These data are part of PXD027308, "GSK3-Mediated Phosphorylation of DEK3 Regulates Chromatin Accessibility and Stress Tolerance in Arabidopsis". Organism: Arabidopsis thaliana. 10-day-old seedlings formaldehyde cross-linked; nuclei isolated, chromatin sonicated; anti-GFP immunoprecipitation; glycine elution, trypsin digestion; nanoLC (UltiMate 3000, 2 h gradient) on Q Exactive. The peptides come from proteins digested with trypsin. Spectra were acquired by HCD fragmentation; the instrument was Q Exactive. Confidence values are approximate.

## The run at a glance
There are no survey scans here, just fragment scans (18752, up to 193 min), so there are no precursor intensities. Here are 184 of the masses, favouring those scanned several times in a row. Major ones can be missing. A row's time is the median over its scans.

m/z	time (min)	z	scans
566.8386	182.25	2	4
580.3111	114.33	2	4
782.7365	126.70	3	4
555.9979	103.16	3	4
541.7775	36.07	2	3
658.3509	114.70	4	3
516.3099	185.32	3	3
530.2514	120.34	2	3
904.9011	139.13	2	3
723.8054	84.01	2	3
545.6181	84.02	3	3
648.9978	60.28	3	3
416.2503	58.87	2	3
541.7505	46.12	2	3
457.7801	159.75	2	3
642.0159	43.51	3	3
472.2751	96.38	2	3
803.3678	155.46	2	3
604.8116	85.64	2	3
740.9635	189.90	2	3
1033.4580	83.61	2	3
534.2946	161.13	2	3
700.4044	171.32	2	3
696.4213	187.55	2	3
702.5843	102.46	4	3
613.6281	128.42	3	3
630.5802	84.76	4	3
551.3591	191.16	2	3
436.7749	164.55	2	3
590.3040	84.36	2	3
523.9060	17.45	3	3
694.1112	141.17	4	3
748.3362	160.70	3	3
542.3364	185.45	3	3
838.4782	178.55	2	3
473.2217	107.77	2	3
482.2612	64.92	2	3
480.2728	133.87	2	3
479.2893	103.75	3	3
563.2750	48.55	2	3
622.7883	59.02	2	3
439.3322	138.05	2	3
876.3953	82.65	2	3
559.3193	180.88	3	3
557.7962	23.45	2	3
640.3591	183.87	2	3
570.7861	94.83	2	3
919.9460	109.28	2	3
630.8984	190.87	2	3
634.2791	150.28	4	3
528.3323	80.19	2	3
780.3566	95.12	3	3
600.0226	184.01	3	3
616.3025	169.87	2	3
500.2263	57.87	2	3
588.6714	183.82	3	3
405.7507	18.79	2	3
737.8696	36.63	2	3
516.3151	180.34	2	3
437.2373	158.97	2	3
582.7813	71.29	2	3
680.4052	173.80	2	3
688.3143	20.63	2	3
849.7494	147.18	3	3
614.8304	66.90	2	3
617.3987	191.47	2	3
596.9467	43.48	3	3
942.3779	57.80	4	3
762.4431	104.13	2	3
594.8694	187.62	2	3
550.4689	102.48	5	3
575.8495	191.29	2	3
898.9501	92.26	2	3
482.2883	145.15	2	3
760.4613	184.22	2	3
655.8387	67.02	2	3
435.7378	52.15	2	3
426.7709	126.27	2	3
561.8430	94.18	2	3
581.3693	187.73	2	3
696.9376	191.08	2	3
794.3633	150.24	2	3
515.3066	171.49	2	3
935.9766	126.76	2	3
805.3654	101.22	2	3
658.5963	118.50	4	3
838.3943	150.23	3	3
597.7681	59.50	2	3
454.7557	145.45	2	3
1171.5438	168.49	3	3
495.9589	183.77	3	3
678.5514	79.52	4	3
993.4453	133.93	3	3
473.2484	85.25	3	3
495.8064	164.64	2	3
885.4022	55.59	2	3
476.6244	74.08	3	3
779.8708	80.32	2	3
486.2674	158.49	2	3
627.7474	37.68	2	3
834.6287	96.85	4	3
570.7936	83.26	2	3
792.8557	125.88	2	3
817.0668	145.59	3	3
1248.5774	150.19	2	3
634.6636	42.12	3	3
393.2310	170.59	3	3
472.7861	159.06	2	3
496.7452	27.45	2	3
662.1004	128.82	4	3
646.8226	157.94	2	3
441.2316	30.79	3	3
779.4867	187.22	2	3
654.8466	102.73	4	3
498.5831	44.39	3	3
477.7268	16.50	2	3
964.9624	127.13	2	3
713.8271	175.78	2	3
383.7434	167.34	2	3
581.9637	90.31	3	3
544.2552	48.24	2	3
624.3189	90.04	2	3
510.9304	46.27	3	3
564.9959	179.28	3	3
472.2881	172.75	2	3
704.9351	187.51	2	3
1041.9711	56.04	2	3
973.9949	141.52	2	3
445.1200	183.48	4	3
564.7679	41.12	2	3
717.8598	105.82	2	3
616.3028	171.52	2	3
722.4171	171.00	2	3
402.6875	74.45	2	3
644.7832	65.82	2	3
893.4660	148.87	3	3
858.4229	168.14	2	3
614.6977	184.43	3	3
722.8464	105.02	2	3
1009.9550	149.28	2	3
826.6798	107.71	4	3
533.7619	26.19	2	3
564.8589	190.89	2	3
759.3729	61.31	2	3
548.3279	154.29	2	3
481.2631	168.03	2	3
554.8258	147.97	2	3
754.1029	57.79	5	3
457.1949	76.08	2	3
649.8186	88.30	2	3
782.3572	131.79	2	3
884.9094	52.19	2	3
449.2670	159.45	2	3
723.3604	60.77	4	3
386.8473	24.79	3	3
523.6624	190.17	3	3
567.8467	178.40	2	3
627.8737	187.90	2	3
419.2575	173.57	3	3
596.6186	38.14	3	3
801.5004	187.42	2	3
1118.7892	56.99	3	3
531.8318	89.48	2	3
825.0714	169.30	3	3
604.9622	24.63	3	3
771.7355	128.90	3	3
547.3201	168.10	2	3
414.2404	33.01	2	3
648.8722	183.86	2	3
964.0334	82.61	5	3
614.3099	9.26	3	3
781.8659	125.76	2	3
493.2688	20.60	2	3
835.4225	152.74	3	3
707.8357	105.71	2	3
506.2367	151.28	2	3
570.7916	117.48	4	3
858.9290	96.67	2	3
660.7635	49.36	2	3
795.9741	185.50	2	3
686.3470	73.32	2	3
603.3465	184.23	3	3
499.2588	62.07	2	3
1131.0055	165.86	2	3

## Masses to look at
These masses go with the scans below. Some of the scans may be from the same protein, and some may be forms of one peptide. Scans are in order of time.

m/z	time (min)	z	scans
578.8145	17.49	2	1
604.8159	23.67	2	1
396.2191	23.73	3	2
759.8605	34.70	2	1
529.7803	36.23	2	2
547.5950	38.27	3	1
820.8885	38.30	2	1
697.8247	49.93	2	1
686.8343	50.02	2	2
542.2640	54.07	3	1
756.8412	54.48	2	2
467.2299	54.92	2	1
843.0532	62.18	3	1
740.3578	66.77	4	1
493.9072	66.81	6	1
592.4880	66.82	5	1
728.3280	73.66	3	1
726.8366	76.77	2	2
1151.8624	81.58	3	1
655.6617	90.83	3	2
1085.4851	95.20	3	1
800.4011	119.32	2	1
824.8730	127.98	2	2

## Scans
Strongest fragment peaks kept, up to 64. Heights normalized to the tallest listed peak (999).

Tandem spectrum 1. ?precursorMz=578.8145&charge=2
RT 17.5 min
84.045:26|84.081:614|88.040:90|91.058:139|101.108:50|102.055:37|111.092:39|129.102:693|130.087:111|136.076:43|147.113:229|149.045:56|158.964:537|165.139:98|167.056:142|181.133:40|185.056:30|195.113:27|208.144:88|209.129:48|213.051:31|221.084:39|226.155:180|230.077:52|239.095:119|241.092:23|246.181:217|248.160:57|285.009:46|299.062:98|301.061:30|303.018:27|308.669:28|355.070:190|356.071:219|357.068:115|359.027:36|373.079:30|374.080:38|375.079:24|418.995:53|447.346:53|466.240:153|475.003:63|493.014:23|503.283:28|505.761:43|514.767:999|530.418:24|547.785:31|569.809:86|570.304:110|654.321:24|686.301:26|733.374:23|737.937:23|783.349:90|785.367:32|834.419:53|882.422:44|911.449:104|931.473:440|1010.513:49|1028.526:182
Identified fragments: 84.045 imm(E-H2O), 84.081 imm(K-NH3), 101.108 a1, 102.055 imm(E), 129.102 y1-H2O, 130.087 y1-NH3, 147.113 y1, 195.113 internal PP, 208.144 b2-H2O, 209.129 b2-NH3, 226.155 b2, 246.181 y2, 466.240 y8^2, 503.283 y4, 505.761 b9^2, 514.767 y9^2, 569.809 prec-H2O^2, 570.304 prec-NH3^2, 686.301 internal PTTEQE, 733.374 y6, 834.419 y7, 911.449 b8, 931.473 y8, 1010.513 b9, 1028.526 y9
Peptide call: KPPTTEQEVK
Est. probability: 99%
Competing matches: none close
From: hypothetical protein (AT9943_LOCUS7455, A0A7G2E8B7)

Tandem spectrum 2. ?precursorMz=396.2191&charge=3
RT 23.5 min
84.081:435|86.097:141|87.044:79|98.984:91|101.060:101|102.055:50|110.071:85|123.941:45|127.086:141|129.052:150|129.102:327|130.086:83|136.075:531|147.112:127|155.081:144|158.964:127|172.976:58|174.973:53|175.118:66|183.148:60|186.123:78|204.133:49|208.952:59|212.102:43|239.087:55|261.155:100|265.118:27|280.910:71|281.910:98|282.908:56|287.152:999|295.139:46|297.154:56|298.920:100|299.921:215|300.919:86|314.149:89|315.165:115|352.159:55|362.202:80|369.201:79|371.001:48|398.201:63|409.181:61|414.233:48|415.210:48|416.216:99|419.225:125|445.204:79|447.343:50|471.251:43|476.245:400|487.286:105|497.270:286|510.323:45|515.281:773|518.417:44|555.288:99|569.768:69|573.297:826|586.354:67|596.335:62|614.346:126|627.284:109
Identified fragments: 84.081 imm(K-NH3), 102.055 imm(E), 127.086 internal PG-CO, 129.102 y1-H2O, 130.086 y1-NH3, 147.112 y1, 155.081 internal PG, 186.123 b2, 204.133 y2, 212.102 internal PGG, 261.155 y3, 287.152 y7^2, 297.154 b3-H2O, 315.165 b3, 362.202 y4, 398.201 b4-H2O, 416.216 b4, 419.225 y5, 476.245 y6, 487.286 a5, 497.270 b5-H2O, 515.281 b5, 555.288 y7-H2O, 573.297 y7, 586.354 a6, 596.335 b6-H2O, 614.346 b6
Peptide call: KGETVVPGGTGGK
Est. probability: 99%
Competing matches: none close
From: Em-like protein GEA6 (EM6, Q02973)

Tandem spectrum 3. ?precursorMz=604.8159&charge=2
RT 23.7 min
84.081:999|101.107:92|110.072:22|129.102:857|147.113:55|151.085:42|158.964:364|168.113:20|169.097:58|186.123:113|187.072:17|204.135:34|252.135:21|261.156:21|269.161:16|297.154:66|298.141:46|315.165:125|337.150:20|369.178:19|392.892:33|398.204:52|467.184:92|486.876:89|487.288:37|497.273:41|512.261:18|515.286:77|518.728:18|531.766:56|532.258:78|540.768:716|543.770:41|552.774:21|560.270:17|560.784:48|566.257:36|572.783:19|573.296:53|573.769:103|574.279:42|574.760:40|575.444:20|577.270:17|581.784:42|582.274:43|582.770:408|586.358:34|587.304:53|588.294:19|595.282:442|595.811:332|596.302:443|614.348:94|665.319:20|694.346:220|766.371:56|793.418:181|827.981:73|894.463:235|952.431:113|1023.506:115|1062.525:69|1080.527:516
Identified fragments: none
Peptide call: unknown

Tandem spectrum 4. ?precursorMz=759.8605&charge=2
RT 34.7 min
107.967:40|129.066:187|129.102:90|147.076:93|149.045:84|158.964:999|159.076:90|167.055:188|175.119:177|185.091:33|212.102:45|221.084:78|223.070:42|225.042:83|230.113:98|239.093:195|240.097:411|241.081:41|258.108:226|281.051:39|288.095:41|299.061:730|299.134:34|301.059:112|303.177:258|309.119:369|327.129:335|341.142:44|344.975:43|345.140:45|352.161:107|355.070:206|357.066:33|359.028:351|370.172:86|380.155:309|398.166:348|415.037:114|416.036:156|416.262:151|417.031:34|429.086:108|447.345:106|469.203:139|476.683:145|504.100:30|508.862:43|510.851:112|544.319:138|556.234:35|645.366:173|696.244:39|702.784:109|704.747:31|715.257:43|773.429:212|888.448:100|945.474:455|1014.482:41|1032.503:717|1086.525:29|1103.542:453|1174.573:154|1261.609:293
Identified fragments: 159.076 internal SA, 175.119 y1, 230.113 a2, 240.097 b2-H2O, 241.081 b2-NH3, 258.108 b2, 303.177 y2, 327.129 b3-H2O, 345.140 b3, 398.166 b4-H2O, 416.262 y3, 469.203 b5-H2O, 544.319 y4, 556.234 b6-H2O, 645.366 y5, 773.429 y6, 888.448 y7, 945.474 y8, 1032.503 y9, 1086.525 y10-NH3, 1103.542 y10, 1174.573 y11, 1261.609 y12
Peptide call: EQSAASGDQTQIQR
Est. probability: 99%
Competing matches: none close
From: SEED MATURATION PROTEIN 1 (SMP1, Q9LE44)

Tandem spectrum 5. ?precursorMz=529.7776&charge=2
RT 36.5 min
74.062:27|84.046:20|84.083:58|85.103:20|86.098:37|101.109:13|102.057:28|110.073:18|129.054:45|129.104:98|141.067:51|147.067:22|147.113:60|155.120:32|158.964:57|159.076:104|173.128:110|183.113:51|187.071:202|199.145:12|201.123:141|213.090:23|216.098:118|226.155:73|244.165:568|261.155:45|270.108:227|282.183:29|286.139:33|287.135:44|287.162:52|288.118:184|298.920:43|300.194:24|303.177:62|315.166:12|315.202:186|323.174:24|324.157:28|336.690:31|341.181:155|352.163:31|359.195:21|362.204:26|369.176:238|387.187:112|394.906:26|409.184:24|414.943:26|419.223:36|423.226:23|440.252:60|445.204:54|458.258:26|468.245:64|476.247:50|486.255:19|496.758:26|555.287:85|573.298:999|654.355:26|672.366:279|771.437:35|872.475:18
Relative to scan 2, the neutral mass is about 128.09 Da lighter. The peaks in common include scan 2's y1, y3, y4, y5, y6 and y7. Shifted by that mass: that scan's b3 to 187.071 (b2 here), b4 to 288.118 (b3 here), b5 to 387.187 (b4 here), b6 to 486.255 (b5 here).
Identified fragments: 101.109 imm(K), 147.113 y1, 159.076 a2, 173.128 internal TV-CO, 183.113 internal TV-H2O, 187.071 b2, 199.145 internal VV, 201.123 internal TV, 216.098 internal GGT, 261.155 y3, 270.108 b3-H2O, 282.183 internal TVV-H2O, 288.118 b3, 300.194 internal TVV, 336.690 y8^2, 359.195 a4, 362.204 y4, 369.176 b4-H2O, 387.187 b4, 419.223 y5, 458.258 a5, 468.245 b5-H2O, 476.247 y6, 486.255 b5, 555.287 y7-H2O, 573.298 y7, 654.355 y8-H2O, 672.366 y8, 771.437 y9, 872.475 y10
Peptide call: GETVVPGGTGGK
Est. probability: 99%
Competing matches: none close
From: Em-like protein GEA6 (EM6, Q02973)

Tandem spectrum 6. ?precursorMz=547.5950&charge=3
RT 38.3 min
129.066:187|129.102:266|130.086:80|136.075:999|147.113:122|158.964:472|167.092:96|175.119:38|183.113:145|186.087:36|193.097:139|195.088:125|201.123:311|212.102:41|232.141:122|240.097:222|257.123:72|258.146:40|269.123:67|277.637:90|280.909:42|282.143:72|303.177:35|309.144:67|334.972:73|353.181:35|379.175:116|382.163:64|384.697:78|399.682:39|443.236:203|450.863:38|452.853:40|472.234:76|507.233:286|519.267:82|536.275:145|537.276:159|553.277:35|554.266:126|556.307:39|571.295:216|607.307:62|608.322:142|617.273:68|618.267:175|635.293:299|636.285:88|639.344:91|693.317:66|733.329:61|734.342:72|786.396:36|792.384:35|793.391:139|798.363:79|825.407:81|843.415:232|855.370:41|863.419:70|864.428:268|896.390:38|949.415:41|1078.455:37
Identified fragments: 136.075 imm(Y), 175.119 y1, 232.141 y2, 258.146 b2, 379.175 y3, 384.697 b7-H2O^2, 399.682 y6^2, 443.236 y4-CH4SO, 507.233 y4, 556.307 b5, 571.295 y5-CH4SO, 618.267 y5-NH3, 635.293 y5, 639.344 b6-H2O, 786.396 b7, 798.363 y6, 825.407 b8-H2O, 843.415 b8, 855.370 y7
Peptide call: KEQLGTEGYQQM(ox)GR
Est. probability: 99%
Competing matches: none close
From: Em-like protein GEA6 (EM6, Q02973)

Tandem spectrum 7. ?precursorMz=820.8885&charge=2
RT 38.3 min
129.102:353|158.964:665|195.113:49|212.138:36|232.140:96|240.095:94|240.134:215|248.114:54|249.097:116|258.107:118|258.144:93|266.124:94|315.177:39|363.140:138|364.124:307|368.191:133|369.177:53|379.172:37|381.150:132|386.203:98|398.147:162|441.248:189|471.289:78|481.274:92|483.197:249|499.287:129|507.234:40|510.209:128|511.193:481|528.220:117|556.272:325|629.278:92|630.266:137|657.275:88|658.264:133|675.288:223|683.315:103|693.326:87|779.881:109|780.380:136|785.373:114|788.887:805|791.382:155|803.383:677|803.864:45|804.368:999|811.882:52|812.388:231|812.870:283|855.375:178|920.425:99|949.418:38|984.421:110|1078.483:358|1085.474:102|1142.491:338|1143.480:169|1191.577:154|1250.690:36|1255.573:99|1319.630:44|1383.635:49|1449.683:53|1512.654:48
The same neutral mass as scan 6, at another charge and at about the same time. Shared peaks include that scan's b2, y2, y3, y4 and y7.
Identified fragments: 232.140 y2, 240.134 b2-H2O, 258.144 b2, 315.177 y3-CH4SO, 368.191 b3-H2O, 369.177 b3-NH3, 379.172 y3, 386.203 b3, 471.289 a4, 481.274 b4-H2O, 499.287 b4, 507.234 y4, 683.315 y12-H2O^2, 788.887 prec-CH4SO^2, 791.382 y7-CH4SO, 811.882 prec-H2O^2, 812.388 prec-NH3^2, 855.375 y7, 920.425 y8-CH4SO, 984.421 y8, 1078.483 y10-CH4SO, 1085.474 y9, 1142.491 y10, 1191.577 y11-CH4SO, 1255.573 y11, 1319.630 y12-CH4SO, 1383.635 y12, 1512.654 y13
Peptide call: KEQLGTEGYQQM(ox)GR
Est. probability: 99%
Competing matches: none close
From: Em-like protein GEA6 (EM6, Q02973)

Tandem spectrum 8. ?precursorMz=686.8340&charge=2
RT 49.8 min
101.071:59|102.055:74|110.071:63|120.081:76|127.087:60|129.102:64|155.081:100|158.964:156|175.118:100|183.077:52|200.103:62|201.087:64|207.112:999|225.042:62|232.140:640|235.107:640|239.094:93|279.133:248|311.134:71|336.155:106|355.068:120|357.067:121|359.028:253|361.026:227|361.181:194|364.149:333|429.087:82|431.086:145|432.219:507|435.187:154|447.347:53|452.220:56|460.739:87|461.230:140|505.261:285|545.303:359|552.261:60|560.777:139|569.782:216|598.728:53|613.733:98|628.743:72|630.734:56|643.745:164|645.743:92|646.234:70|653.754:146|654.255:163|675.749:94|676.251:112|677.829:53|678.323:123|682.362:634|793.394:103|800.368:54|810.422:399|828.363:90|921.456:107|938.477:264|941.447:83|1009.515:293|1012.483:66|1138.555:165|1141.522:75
Identified fragments: 101.071 imm(Q), 102.055 imm(E), 110.071 imm(H), 120.081 imm(F), 175.118 y1, 183.077 internal EA-H2O, 200.103 internal AQ, 201.087 internal EA, 207.112 a2, 232.140 y2, 235.107 b2, 336.155 a3, 361.181 y3, 364.149 b3, 432.219 y4, 435.187 b4, 460.739 y8-H2O^2, 461.230 y8-NH3^2, 505.261 y9^2, 545.303 y5, 560.777 y10-H2O^2, 569.782 y10^2, 677.829 prec-H2O^2, 678.323 prec-NH3^2, 682.362 y6, 793.394 y7-NH3, 800.368 a7, 810.422 y7, 828.363 b7, 921.456 y8-NH3, 938.477 y8, 941.447 b8, 1009.515 y9, 1012.483 b9, 1138.555 y10, 1141.522 b10
Peptide call: SFEAQQHLAEGR
Est. probability: 99%
Competing matches: none close
From: Em-like protein GEA6 (EM6, Q02973)

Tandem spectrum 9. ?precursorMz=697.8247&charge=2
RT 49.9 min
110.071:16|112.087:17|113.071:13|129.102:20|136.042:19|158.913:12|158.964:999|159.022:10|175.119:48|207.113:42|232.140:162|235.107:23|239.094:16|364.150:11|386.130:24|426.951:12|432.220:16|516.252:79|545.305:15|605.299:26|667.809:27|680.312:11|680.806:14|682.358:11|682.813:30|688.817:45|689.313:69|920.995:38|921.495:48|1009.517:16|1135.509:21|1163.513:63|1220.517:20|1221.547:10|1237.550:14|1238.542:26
Against scan 8, the neutral mass is about 21.98 Da heavier. Recurring here: scan 8's b2, y1, y2, y4, y5, y6 and y9. Moved by the same mass: that scan's b3 to 386.130, b10 to 1163.513.
Identified fragments: 110.071 imm(H), 112.087 imm(R-NH3), 175.119 y1, 207.113 a2, 232.140 y2, 235.107 b2, 386.130 b3, 432.220 y4, 545.305 y5, 682.358 y6, 688.817 prec-H2O^2, 689.313 prec-NH3^2, 1009.517 y9, 1135.509 a10, 1163.513 b10, 1220.517 b11
Peptide call: SFEAQQHLAEGR, carrying a sodium ion in place of a proton (+21.982 Da) at an undetermined site
Est. probability: 90%
Competing matches: none close
From: Em-like protein GEA6 (EM6, Q02973)

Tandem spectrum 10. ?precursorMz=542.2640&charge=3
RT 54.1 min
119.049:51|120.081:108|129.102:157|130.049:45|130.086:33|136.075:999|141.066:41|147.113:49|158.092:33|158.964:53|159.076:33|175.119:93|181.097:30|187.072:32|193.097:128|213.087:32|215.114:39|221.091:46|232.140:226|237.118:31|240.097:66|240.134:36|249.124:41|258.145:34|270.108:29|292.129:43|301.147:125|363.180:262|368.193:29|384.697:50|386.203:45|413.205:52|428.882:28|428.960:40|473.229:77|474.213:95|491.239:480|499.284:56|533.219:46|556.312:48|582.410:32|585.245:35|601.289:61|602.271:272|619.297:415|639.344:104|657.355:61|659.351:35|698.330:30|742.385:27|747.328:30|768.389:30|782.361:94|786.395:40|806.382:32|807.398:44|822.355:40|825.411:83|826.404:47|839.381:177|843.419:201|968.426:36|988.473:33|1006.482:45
Compared with scan 7, the neutral mass is about 15.99 Da lighter. Shared peaks include that scan's b2, b3, b4 and y2. Shifted by that mass: scan 7's y3 to 363.180, y4 to 491.239, y7 to 839.381, y8 to 968.426.
Identified fragments: 136.075 imm(Y), 141.066 internal GT-H2O, 158.092 y1-NH3, 159.076 internal GT, 175.119 y1, 187.072 internal EG, 193.097 internal GY-CO, 215.114 y2-NH3, 221.091 internal GY, 232.140 y2, 240.134 b2-H2O, 258.145 b2, 292.129 internal YQ, 363.180 y3, 368.193 b3-H2O, 384.697 b7-H2O^2, 386.203 b3, 413.205 b8-H2O^2, 473.229 y4-H2O, 474.213 y4-NH3, 491.239 y4, 499.284 b4, 556.312 b5, 602.271 y5-NH3, 619.297 y5, 639.344 b6-H2O, 657.355 b6, 768.389 b7-H2O, 782.361 y6, 786.395 b7, 822.355 y7-NH3, 825.411 b8-H2O, 839.381 y7, 843.419 b8, 968.426 y8, 988.473 b9-H2O, 1006.482 b9
Peptide call: KEQLGTEGYQQMGR
Est. probability: 99%
Competing matches: none close
From: Em-like protein GEA6 (EM6, Q02973)

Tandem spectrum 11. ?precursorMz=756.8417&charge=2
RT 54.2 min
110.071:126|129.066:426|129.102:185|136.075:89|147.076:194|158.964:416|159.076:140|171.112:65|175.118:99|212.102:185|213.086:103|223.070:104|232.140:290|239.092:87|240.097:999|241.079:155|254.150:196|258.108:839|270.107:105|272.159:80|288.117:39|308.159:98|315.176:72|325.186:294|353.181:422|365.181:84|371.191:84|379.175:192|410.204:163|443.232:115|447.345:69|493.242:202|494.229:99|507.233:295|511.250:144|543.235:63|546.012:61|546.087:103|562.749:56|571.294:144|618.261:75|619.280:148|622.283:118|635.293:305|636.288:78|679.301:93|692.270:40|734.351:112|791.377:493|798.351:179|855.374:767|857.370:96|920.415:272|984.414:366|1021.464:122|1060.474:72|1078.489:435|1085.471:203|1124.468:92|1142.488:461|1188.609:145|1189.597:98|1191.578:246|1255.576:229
Compared with scan 7, this peptide measures about 128.09 Da lighter. The peaks in common include scan 7's y2, y3, y4, y7, y8, y9, y10 and y11. Shifted by that mass: scan 7's b3 to 258.108 (b2 here), b4 to 371.191 (b3 here).
Identified fragments: 136.075 imm(Y), 159.076 internal GT, 171.112 internal LG, 175.118 y1, 232.140 y2, 240.097 b2-H2O, 241.079 b2-NH3, 254.150 internal LGT-H2O, 258.108 b2, 270.107 internal GTE-H2O, 272.159 internal LGT, 288.117 internal GTE, 315.176 y3-CH4SO, 353.181 b3-H2O, 371.191 b3, 379.175 y3, 410.204 b4-H2O, 443.232 y4-CH4SO, 507.233 y4, 511.250 b5-H2O, 543.235 y9^2, 571.294 y5-CH4SO, 618.261 y5-NH3, 619.280 y11-H2O^2, 635.293 y5, 734.351 y6-CH4SO, 791.377 y7-CH4SO, 798.351 y6, 855.374 y7, 920.415 y8-CH4SO, 984.414 y8, 1021.464 y9-CH4SO, 1078.489 y10-CH4SO, 1085.471 y9, 1124.468 y10-H2O, 1142.488 y10, 1191.578 y11-CH4SO, 1255.576 y11
Peptide call: EQLGTEGYQQM(ox)GR
Est. probability: 99%
Competing matches: none close
From: Em-like protein GEA6 (EM6, Q02973)

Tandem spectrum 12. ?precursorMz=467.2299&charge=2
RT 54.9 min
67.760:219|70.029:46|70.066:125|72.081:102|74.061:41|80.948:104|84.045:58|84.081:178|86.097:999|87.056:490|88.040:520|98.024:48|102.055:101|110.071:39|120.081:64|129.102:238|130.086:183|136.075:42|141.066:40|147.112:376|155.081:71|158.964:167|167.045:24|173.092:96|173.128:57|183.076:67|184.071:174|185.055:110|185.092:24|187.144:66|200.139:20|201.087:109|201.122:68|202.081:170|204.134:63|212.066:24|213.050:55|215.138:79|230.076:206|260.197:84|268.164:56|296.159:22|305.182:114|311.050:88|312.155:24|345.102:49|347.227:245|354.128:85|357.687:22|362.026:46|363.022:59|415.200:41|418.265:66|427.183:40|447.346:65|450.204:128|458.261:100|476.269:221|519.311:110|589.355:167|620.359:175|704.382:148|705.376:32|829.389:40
Identified fragments: 84.045 imm(E-H2O), 84.081 imm(K-NH3), 86.097 imm(L/I), 87.056 a1, 88.040 imm(D), 102.055 imm(E), 129.102 y1-H2O, 130.086 y1-NH3, 147.112 y1, 173.128 internal SI-CO, 201.122 internal SI, 202.081 a2, 212.066 b2-H2O, 213.050 b2-NH3, 230.076 b2, 260.197 y2, 345.102 b3, 347.227 y3, 458.261 y4-H2O, 476.269 y4, 589.355 y5, 704.382 y6
Peptide call: NDDLESIK
Est. probability: 99%
Competing matches: none close
From: hypothetical protein (AT9943_LOCUS7455, A0A7G2E8B7)

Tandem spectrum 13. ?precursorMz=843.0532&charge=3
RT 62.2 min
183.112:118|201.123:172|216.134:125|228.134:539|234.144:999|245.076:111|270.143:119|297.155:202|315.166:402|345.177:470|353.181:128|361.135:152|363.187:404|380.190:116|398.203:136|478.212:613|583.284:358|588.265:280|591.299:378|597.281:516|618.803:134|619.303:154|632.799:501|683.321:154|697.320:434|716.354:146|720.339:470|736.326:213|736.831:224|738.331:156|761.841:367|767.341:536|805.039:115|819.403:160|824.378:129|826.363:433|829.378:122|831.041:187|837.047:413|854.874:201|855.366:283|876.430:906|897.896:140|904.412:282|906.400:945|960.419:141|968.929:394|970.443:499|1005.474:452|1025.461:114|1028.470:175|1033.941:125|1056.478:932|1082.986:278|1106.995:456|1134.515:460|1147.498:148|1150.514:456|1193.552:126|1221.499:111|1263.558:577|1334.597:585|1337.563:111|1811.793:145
Identified fragments: 183.112 internal LS-H2O, 201.123 internal LS, 216.134 y2-H2O, 228.134 b3, 234.144 y2, 245.076 internal DE, 297.155 b4-H2O, 315.166 b4, 345.177 y3-H2O, 361.135 internal STGD, 363.187 y3, 398.203 b5-H2O, 478.212 y4, 588.265 b7, 591.299 y5, 597.281 b13^2, 632.799 b14^2, 697.320 b15^2, 716.354 b8, 720.339 y6, 736.326 y13^2, 736.831 y13^2+i, 761.841 b16^2, 767.341 y22^3, 805.039 y23^3, 819.403 y7, 826.363 b17^2, 837.047 prec-H2O^3, 854.874 b18^2, 876.430 y8, 904.412 b19^2, 906.400 y17^2, 960.419 b20-NH3^2, 968.929 b20^2, 970.443 y18^2, 1005.474 y9, 1025.461 b21^2, 1082.986 b22^2, 1106.995 y21^2, 1134.515 y10, 1147.498 b23^2, 1150.514 y22^2, 1193.552 b13, 1263.558 y11, 1334.597 y12, 1811.793 y17
Peptide call: GGLSTGDKPGGEHAEEEGVEIDESK
Est. probability: 99%
Competing matches: none close
From: Em-like protein GEA6 (EM6, Q02973)

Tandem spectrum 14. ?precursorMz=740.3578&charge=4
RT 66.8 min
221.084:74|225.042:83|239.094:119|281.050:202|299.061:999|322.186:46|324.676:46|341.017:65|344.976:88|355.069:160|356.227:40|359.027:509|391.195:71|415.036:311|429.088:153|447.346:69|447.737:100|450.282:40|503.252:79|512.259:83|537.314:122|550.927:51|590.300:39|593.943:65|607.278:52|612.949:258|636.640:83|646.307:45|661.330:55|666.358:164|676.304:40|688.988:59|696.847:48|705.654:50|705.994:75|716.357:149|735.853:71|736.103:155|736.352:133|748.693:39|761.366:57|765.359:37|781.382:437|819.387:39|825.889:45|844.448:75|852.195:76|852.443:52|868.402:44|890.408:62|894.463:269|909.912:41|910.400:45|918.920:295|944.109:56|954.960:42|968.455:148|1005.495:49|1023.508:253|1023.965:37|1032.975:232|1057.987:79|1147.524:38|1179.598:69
Identified fragments: 322.186 y2, 324.676 y5-H2O^2, 356.227 b4, 391.195 y6^2, 447.737 y7^2, 450.282 y3, 503.252 y8-H2O^2, 512.259 y8^2, 537.314 y4, 550.927 b17^3, 590.300 y10^2, 593.943 b18^3, 612.949 b19^3, 646.307 y11-NH3^2, 661.330 b14^2, 666.358 y5, 688.988 b21^3, 696.847 b15^2, 705.654 y19^3, 705.994 y19^3+i, 716.357 b8, 735.853 prec-H2O^4, 736.103 prec-NH3^4, 736.352 prec-NH3^4+i, 761.366 b16^2, 781.382 y6, 819.387 y14^2, 825.889 b17^2, 844.448 b9, 868.402 y24^3, 890.408 b18^2, 894.463 y7, 909.912 b19-H2O^2, 910.400 b19-NH3^2, 918.920 b19^2, 944.109 y27^3, 968.455 b20^2, 1005.495 y8-H2O, 1023.508 y8, 1023.965 b21-H2O^2, 1032.975 b21^2, 1057.987 y19^2, 1179.598 y10
Peptide call: KGGLSTGDKPGGEHAEEEGVEIDESKFR
Est. probability: 99%
Competing matches: none close
From: Em-like protein GEA6 (EM6, Q02973)

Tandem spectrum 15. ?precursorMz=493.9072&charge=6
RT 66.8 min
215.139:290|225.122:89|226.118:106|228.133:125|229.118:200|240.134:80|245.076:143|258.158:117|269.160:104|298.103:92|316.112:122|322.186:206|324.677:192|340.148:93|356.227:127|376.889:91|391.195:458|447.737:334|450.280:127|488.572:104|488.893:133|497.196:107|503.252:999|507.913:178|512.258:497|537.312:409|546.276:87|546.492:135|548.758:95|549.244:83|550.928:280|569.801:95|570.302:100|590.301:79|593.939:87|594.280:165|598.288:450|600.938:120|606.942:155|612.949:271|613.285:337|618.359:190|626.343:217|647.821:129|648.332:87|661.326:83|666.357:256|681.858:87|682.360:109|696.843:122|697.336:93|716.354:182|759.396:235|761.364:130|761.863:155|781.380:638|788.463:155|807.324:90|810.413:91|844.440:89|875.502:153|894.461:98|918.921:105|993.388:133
The same neutral mass as scan 14, in a different charge state and at about the same time. Shared peaks include that scan's y4, y5, y6, y6^2, y7, y7^2, y8^2 and y10^2.
Identified fragments: 226.118 b3-NH3, 228.133 internal GGL, 229.118 internal VE, 245.076 internal DE, 269.160 y4^2, 298.103 internal EEG-H2O, 316.112 internal EEG, 322.186 y2, 324.677 y5-H2O^2, 356.227 b4, 391.195 y6^2, 447.737 y7^2, 450.280 y3, 503.252 y8-H2O^2, 507.913 b16^3, 512.258 y8^2, 537.312 y4, 550.928 b17^3, 590.301 y10^2, 593.939 b18^3, 612.949 b19^3, 613.285 b19^3+i, 661.326 b14^2, 666.357 y5, 696.843 b15^2, 716.354 b8, 761.364 b16^2, 761.863 b16^2+i, 781.380 y6, 844.440 b9, 894.461 y7, 918.921 b19^2
Peptide call: KGGLSTGDKPGGEHAEEEGVEIDESKFR
Est. probability: 99%
Competing matches: none close
From: Em-like protein GEA6 (EM6, Q02973)

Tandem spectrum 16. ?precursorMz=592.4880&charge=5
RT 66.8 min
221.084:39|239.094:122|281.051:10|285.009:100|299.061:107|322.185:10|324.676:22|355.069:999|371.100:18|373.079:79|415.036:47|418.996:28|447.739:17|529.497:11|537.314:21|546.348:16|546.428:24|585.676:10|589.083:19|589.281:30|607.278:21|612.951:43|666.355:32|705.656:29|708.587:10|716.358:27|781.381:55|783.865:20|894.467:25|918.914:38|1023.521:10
The same neutral mass as scan 14, at another charge and at about the same time. Shared peaks include that scan's y2, y4, y5, y6, y7, y7^2, y8 and y19^3.
Identified fragments: 322.185 y2, 324.676 y5-H2O^2, 447.739 y7^2, 537.314 y4, 589.083 prec-NH3^5, 589.281 prec-NH3^5+i, 612.951 b19^3, 666.355 y5, 705.656 y19^3, 716.358 b8, 781.381 y6, 783.865 y13^2, 894.467 y7, 918.914 b19^2, 1023.521 y8
Peptide call: KGGLSTGDKPGGEHAEEEGVEIDESKFR
Est. probability: 90%
Competing matches: none close
From: Em-like protein GEA6 (EM6, Q02973)

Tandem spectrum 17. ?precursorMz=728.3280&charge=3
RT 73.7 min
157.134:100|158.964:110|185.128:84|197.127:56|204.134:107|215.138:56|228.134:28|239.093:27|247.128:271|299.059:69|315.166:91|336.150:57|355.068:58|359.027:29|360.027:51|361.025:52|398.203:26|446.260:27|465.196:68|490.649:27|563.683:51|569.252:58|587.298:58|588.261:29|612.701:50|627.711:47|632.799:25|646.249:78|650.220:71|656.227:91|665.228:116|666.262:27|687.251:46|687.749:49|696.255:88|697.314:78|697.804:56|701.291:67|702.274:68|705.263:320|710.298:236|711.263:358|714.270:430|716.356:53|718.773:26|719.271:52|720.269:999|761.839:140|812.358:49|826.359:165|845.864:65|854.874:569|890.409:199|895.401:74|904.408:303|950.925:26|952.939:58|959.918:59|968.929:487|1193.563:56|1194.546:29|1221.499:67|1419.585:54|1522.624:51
Against scan 13, the neutral mass is about 344.18 Da lighter. Recurring here: scan 13's b13, b14^2, b15^2, b16^2, b17^2, b18^2, b19^2 and b20^2. Moved by the same mass: that scan's y5 to 247.128 (y2 here).
Identified fragments: 228.134 b3, 247.128 y2, 315.166 b4, 398.203 b5-H2O, 588.261 b7, 632.799 b14^2, 697.314 b15^2, 716.356 b8, 761.839 b16^2, 826.359 b17^2, 845.864 b18-H2O^2, 854.874 b18^2, 895.401 b19-H2O^2, 904.408 b19^2, 959.918 b20-H2O^2, 968.929 b20^2, 1193.563 b13
Peptide call: GGLSTGDKPGGEHAEEEGVEID
Est. probability: 99%
Competing matches: none close
From: Em-like protein GEA6 (EM6, Q02973)

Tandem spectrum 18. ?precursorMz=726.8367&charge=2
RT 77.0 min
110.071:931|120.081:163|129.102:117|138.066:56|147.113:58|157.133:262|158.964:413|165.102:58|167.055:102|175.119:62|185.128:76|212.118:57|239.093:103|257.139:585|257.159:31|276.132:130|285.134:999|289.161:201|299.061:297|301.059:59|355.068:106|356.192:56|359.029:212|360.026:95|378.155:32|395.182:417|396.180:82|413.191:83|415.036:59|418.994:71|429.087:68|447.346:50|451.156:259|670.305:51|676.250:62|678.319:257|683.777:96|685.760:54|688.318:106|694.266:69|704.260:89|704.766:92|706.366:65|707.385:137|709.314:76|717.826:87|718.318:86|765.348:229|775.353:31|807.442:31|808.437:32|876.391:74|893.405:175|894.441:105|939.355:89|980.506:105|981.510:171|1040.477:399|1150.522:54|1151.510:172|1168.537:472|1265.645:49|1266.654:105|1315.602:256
Identified fragments: 110.071 imm(H), 120.081 imm(F), 175.119 y1, 257.139 a2, 276.132 internal FQ, 285.134 b2, 289.161 y3, 395.182 b3-H2O, 413.191 b3, 670.305 b5-H2O, 678.319 y6, 688.318 b5, 717.826 prec-H2O^2, 718.318 prec-NH3^2, 765.348 y7, 775.353 b6, 893.405 y8, 1040.477 y9, 1150.522 y10-H2O, 1151.510 y10-NH3, 1168.537 y10, 1315.602 y11
Peptide call: HFQFQSPYEGGR
Est. probability: 99%
Competing matches: none close
From: Oleosin 21.2 kDa (At5g40420, Q39165)

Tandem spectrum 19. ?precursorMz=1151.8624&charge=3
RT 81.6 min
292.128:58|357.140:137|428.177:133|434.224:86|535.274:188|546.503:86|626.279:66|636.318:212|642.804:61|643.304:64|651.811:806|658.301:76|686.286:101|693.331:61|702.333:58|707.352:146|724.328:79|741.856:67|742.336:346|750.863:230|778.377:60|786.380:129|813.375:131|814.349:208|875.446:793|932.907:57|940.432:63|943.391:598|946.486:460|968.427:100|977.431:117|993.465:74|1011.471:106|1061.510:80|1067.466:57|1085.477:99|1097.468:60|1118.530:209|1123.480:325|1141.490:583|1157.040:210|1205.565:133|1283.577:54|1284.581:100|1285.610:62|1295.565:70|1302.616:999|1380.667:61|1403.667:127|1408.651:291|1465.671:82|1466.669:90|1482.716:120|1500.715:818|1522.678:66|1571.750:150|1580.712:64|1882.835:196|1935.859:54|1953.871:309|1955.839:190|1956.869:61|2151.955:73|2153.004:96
Identified fragments: 292.128 b3, 357.140 internal PSGD, 428.177 internal PSGDA, 434.224 y4, 535.274 y5, 636.318 y6, 642.804 y14-H2O^2, 643.304 y14-NH3^2, 651.811 y14^2, 686.286 b7, 693.331 y15-H2O^2, 702.333 y15^2, 707.352 y7, 724.328 b15-H2O^2, 741.856 y16-H2O^2, 750.863 y16^2, 786.380 y17^2, 814.349 b8, 875.446 y9, 932.907 b20-H2O^2, 943.391 b9, 946.486 y10, 968.427 b21-H2O^2, 977.431 b21^2, 1061.510 y11, 1067.466 b23-H2O^2, 1118.530 y12, 1123.480 b11-H2O, 1141.490 b11, 1157.040 y26^2, 1205.565 y13, 1295.565 b13, 1302.616 y14, 1403.667 y15, 1408.651 b14, 1465.671 b15, 1466.669 b15+i, 1482.716 y16-H2O, 1500.715 y16, 1522.678 b16, 1571.750 y17, 1882.835 b20, 1935.859 b21-H2O, 1953.871 b21, 2151.955 b23
Peptide call: AYGAEGHQEPTPGLGGGSTDAPTPSGDAPAATTTDAK
Est. probability: 99%
Competing matches: none close
From: hypothetical protein (AT9943_LOCUS7455, A0A7G2E8B7)

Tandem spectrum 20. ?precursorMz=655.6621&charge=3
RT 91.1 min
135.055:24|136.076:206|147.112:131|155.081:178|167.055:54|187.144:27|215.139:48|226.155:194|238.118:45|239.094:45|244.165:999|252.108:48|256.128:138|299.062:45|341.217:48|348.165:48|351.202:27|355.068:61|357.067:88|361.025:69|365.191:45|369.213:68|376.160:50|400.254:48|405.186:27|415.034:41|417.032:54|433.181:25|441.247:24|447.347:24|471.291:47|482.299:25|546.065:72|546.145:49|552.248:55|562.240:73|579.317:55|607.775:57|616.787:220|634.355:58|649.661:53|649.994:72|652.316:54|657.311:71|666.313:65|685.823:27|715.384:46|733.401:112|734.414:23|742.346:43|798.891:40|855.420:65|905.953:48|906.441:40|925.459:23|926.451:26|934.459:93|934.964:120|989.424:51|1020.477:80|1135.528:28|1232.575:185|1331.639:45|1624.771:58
Identified fragments: 136.076 imm(Y), 147.112 y1, 155.081 b2, 187.144 internal TL-CO, 215.139 internal TL, 226.155 y2-H2O, 238.118 b3-H2O, 244.165 y2, 252.108 internal NH, 256.128 b3, 341.217 a4, 351.202 b4-H2O, 365.191 internal INH, 369.213 b4, 400.254 y4, 471.291 y5, 482.299 b5, 579.317 b6-NH3, 607.775 b12-H2O^2, 616.787 b12^2, 634.355 y6, 649.661 prec-H2O^3, 649.994 prec-NH3^3, 657.311 b13-H2O^2, 666.313 b13^2, 715.384 b7-H2O, 733.401 b7, 742.346 y14^2, 798.891 y15^2, 855.420 y16^2, 905.953 y17^2, 925.459 y18-H2O^2, 934.459 y18^2, 934.964 y18^2+i, 1135.528 y11, 1331.639 b13
Peptide call: PGTLINHPDGDDVYAGVPK
Est. probability: 99%
Competing matches: none close
From: Vacuolar-processing enzyme beta-isozyme (bVPE, Q39044)

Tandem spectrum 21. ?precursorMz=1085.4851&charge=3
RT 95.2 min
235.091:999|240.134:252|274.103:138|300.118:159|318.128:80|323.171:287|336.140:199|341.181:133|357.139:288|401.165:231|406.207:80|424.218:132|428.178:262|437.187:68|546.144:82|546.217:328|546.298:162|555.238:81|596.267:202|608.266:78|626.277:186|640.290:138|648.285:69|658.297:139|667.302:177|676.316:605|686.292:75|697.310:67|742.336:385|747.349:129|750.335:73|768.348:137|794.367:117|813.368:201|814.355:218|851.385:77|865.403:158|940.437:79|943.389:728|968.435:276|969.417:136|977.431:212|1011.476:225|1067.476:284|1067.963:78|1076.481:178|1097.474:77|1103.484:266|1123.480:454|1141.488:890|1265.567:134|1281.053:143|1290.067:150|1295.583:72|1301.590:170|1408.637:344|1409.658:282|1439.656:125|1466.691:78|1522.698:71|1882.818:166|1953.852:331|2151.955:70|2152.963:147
Compared with scan 19, this peptide measures about 199.13 Da lighter. The peaks in common include that scan's b9, b11, b14, b16, b20, b21, b21^2 and b23. Shifted by that mass: that scan's y4 to 235.091 (y2 here), y5 to 336.140 (y3 here), y6 to 437.187 (y4 here), y9 to 676.316 (y7 here), y10 to 747.349 (y8 here).
Identified fragments: 235.091 y2, 240.134 internal APA, 318.128 y3-H2O, 336.140 y3, 341.181 internal PAAT, 357.139 internal PSGD, 428.178 internal PSGDA, 437.187 y4, 555.238 internal PTPSGD, 648.285 b13^2, 658.297 y7-H2O, 676.316 y7, 686.292 b7, 747.349 y8, 814.355 b8, 943.389 b9, 968.435 b21-H2O^2, 977.431 b21^2, 1067.476 b23-H2O^2, 1067.963 b23-NH3^2, 1076.481 b23^2, 1103.484 y12, 1123.480 b11-H2O, 1141.488 b11, 1281.053 b28-H2O^2, 1290.067 b28^2, 1301.590 y14, 1408.637 b14, 1522.698 b16, 1882.818 b20, 1953.852 b21, 2151.955 b23, 2152.963 b23+i
Peptide call: AYGAEGHQEPTPGLGGGSTDAPTPSGDAPAATTTD
Est. probability: 90%
Competing matches: none close
From: hypothetical protein (AT9943_LOCUS7455, A0A7G2E8B7)

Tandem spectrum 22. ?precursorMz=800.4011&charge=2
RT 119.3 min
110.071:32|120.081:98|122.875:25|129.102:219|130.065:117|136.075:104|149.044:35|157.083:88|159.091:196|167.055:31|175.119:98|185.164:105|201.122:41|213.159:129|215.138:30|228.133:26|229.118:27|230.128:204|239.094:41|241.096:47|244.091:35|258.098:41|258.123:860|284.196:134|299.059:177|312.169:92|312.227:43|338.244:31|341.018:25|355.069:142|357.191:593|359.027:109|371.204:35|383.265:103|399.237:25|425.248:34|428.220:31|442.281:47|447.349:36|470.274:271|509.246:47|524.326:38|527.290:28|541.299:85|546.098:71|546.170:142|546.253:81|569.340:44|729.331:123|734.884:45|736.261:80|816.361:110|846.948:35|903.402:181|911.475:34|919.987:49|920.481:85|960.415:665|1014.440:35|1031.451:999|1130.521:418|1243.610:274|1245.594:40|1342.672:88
Identified fragments: 136.075 imm(Y), 159.091 imm(W), 175.119 y1, 185.164 internal VL-CO, 213.159 internal VL, 228.133 internal VAG, 230.128 a2, 258.123 b2, 284.196 internal AVL, 312.227 internal VLV, 357.191 b3, 383.265 internal AVLV, 442.281 a4, 470.274 b4, 509.246 y4, 569.340 b5, 729.331 y6, 816.361 y7, 903.402 y8, 960.415 y9, 1031.451 y10, 1130.521 y11, 1243.610 y12, 1245.594 b13-NH3, 1342.672 y13
Peptide call: WAVLVAGSSGYGNYR
Est. probability: 99%
Competing matches: none close
From: Vacuolar-processing enzyme beta-isozyme (bVPE, Q39044)

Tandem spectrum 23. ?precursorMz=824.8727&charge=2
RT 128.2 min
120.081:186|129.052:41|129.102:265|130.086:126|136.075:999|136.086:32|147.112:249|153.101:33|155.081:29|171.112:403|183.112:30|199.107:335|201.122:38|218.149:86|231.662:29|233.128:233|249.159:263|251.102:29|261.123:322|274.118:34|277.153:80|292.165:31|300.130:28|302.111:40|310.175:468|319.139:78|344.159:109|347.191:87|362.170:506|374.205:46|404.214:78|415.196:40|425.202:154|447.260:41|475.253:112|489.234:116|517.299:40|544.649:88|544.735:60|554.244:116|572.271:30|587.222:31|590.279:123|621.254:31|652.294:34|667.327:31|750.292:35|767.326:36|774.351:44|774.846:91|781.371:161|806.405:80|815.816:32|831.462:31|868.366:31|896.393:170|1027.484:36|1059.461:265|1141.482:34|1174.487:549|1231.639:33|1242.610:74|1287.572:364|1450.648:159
Identified fragments: 129.102 y1-H2O, 130.086 y1-NH3, 136.075 imm(Y), 147.112 y1, 171.112 a2, 199.107 b2, 233.128 internal PY-CO, 249.159 internal YL-CO, 261.123 internal PY, 277.153 internal YL, 292.165 y2-H2O, 310.175 y2, 344.159 b3-H2O, 362.170 b3, 374.205 internal PYL, 425.202 y3, 447.260 a4, 475.253 b4, 489.234 internal PYLD, 554.244 y4, 572.271 b5-H2O, 590.279 b5, 652.294 internal PYLDY, 667.327 y5, 767.326 internal PYLDYD, 774.351 y12^2, 781.371 y6, 868.366 b7, 896.393 y7, 1059.461 y8, 1174.487 y9, 1287.572 y10
Peptide call: TPYLDYDNLEDYK
Est. probability: 99%
Competing matches: none close
From: a variant or close relative of hypothetical protein (AT9943_LOCUS7455, A0A7G2E8B7)

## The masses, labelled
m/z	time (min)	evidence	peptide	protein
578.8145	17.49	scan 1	KPPTTEQEVK	hypothetical protein (A0A7G2E8B7)
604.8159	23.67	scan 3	unlabelled	-
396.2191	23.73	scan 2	KGETVVPGGTGGK	EM6
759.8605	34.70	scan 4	EQSAASGDQTQIQR	SMP1
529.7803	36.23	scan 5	GETVVPGGTGGK	EM6
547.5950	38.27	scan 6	KEQLGTEGYQQM(ox)GR	EM6
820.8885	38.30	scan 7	KEQLGTEGYQQM(ox)GR	EM6
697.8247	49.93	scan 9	SFEAQQHLAEGR with a sodium ion in place of a proton (+21.982 Da); the site is not settled	EM6
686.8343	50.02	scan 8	SFEAQQHLAEGR	EM6
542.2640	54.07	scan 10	KEQLGTEGYQQMGR	EM6
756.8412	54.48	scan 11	EQLGTEGYQQM(ox)GR	EM6
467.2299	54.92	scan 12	NDDLESIK	hypothetical protein (A0A7G2E8B7)
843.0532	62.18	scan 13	GGLSTGDKPGGEHAEEEGVEIDESK	EM6
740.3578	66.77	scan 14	KGGLSTGDKPGGEHAEEEGVEIDESKFR	EM6
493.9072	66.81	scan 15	KGGLSTGDKPGGEHAEEEGVEIDESKFR	EM6
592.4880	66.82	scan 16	KGGLSTGDKPGGEHAEEEGVEIDESKFR	EM6
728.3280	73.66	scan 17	GGLSTGDKPGGEHAEEEGVEID	EM6
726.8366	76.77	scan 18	HFQFQSPYEGGR	At5g40420
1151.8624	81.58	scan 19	AYGAEGHQEPTPGLGGGSTDAPTPSGDAPAATTTDAK	hypothetical protein (A0A7G2E8B7)
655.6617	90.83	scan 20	PGTLINHPDGDDVYAGVPK	bVPE
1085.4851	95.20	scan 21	AYGAEGHQEPTPGLGGGSTDAPTPSGDAPAATTTD	hypothetical protein (A0A7G2E8B7)
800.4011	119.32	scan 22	WAVLVAGSSGYGNYR	bVPE
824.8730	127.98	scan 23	TPYLDYDNLEDYK	a variant or close relative of hypothetical protein (A0A7G2E8B7)

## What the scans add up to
- Scans 1, 12, 19, 21 and 23: 5 peptides of hypothetical protein (AT9943_LOCUS7455, A0A7G2E8B7) or of its close relatives.
- Scans 2, 5, 6, 7, 8, 9, 10, 11, 13, 14, 15, 16 and 17: 8 peptides of Em-like protein GEA6 (EM6, Q02973). These scans cover residues 16-40 and 48-89 of its 92 residues.
- Scans 20 and 22: 2 peptides of Vacuolar-processing enzyme beta-isozyme (bVPE, Q39044). These scans cover residues 52-66 and 105-123 of its 486 residues.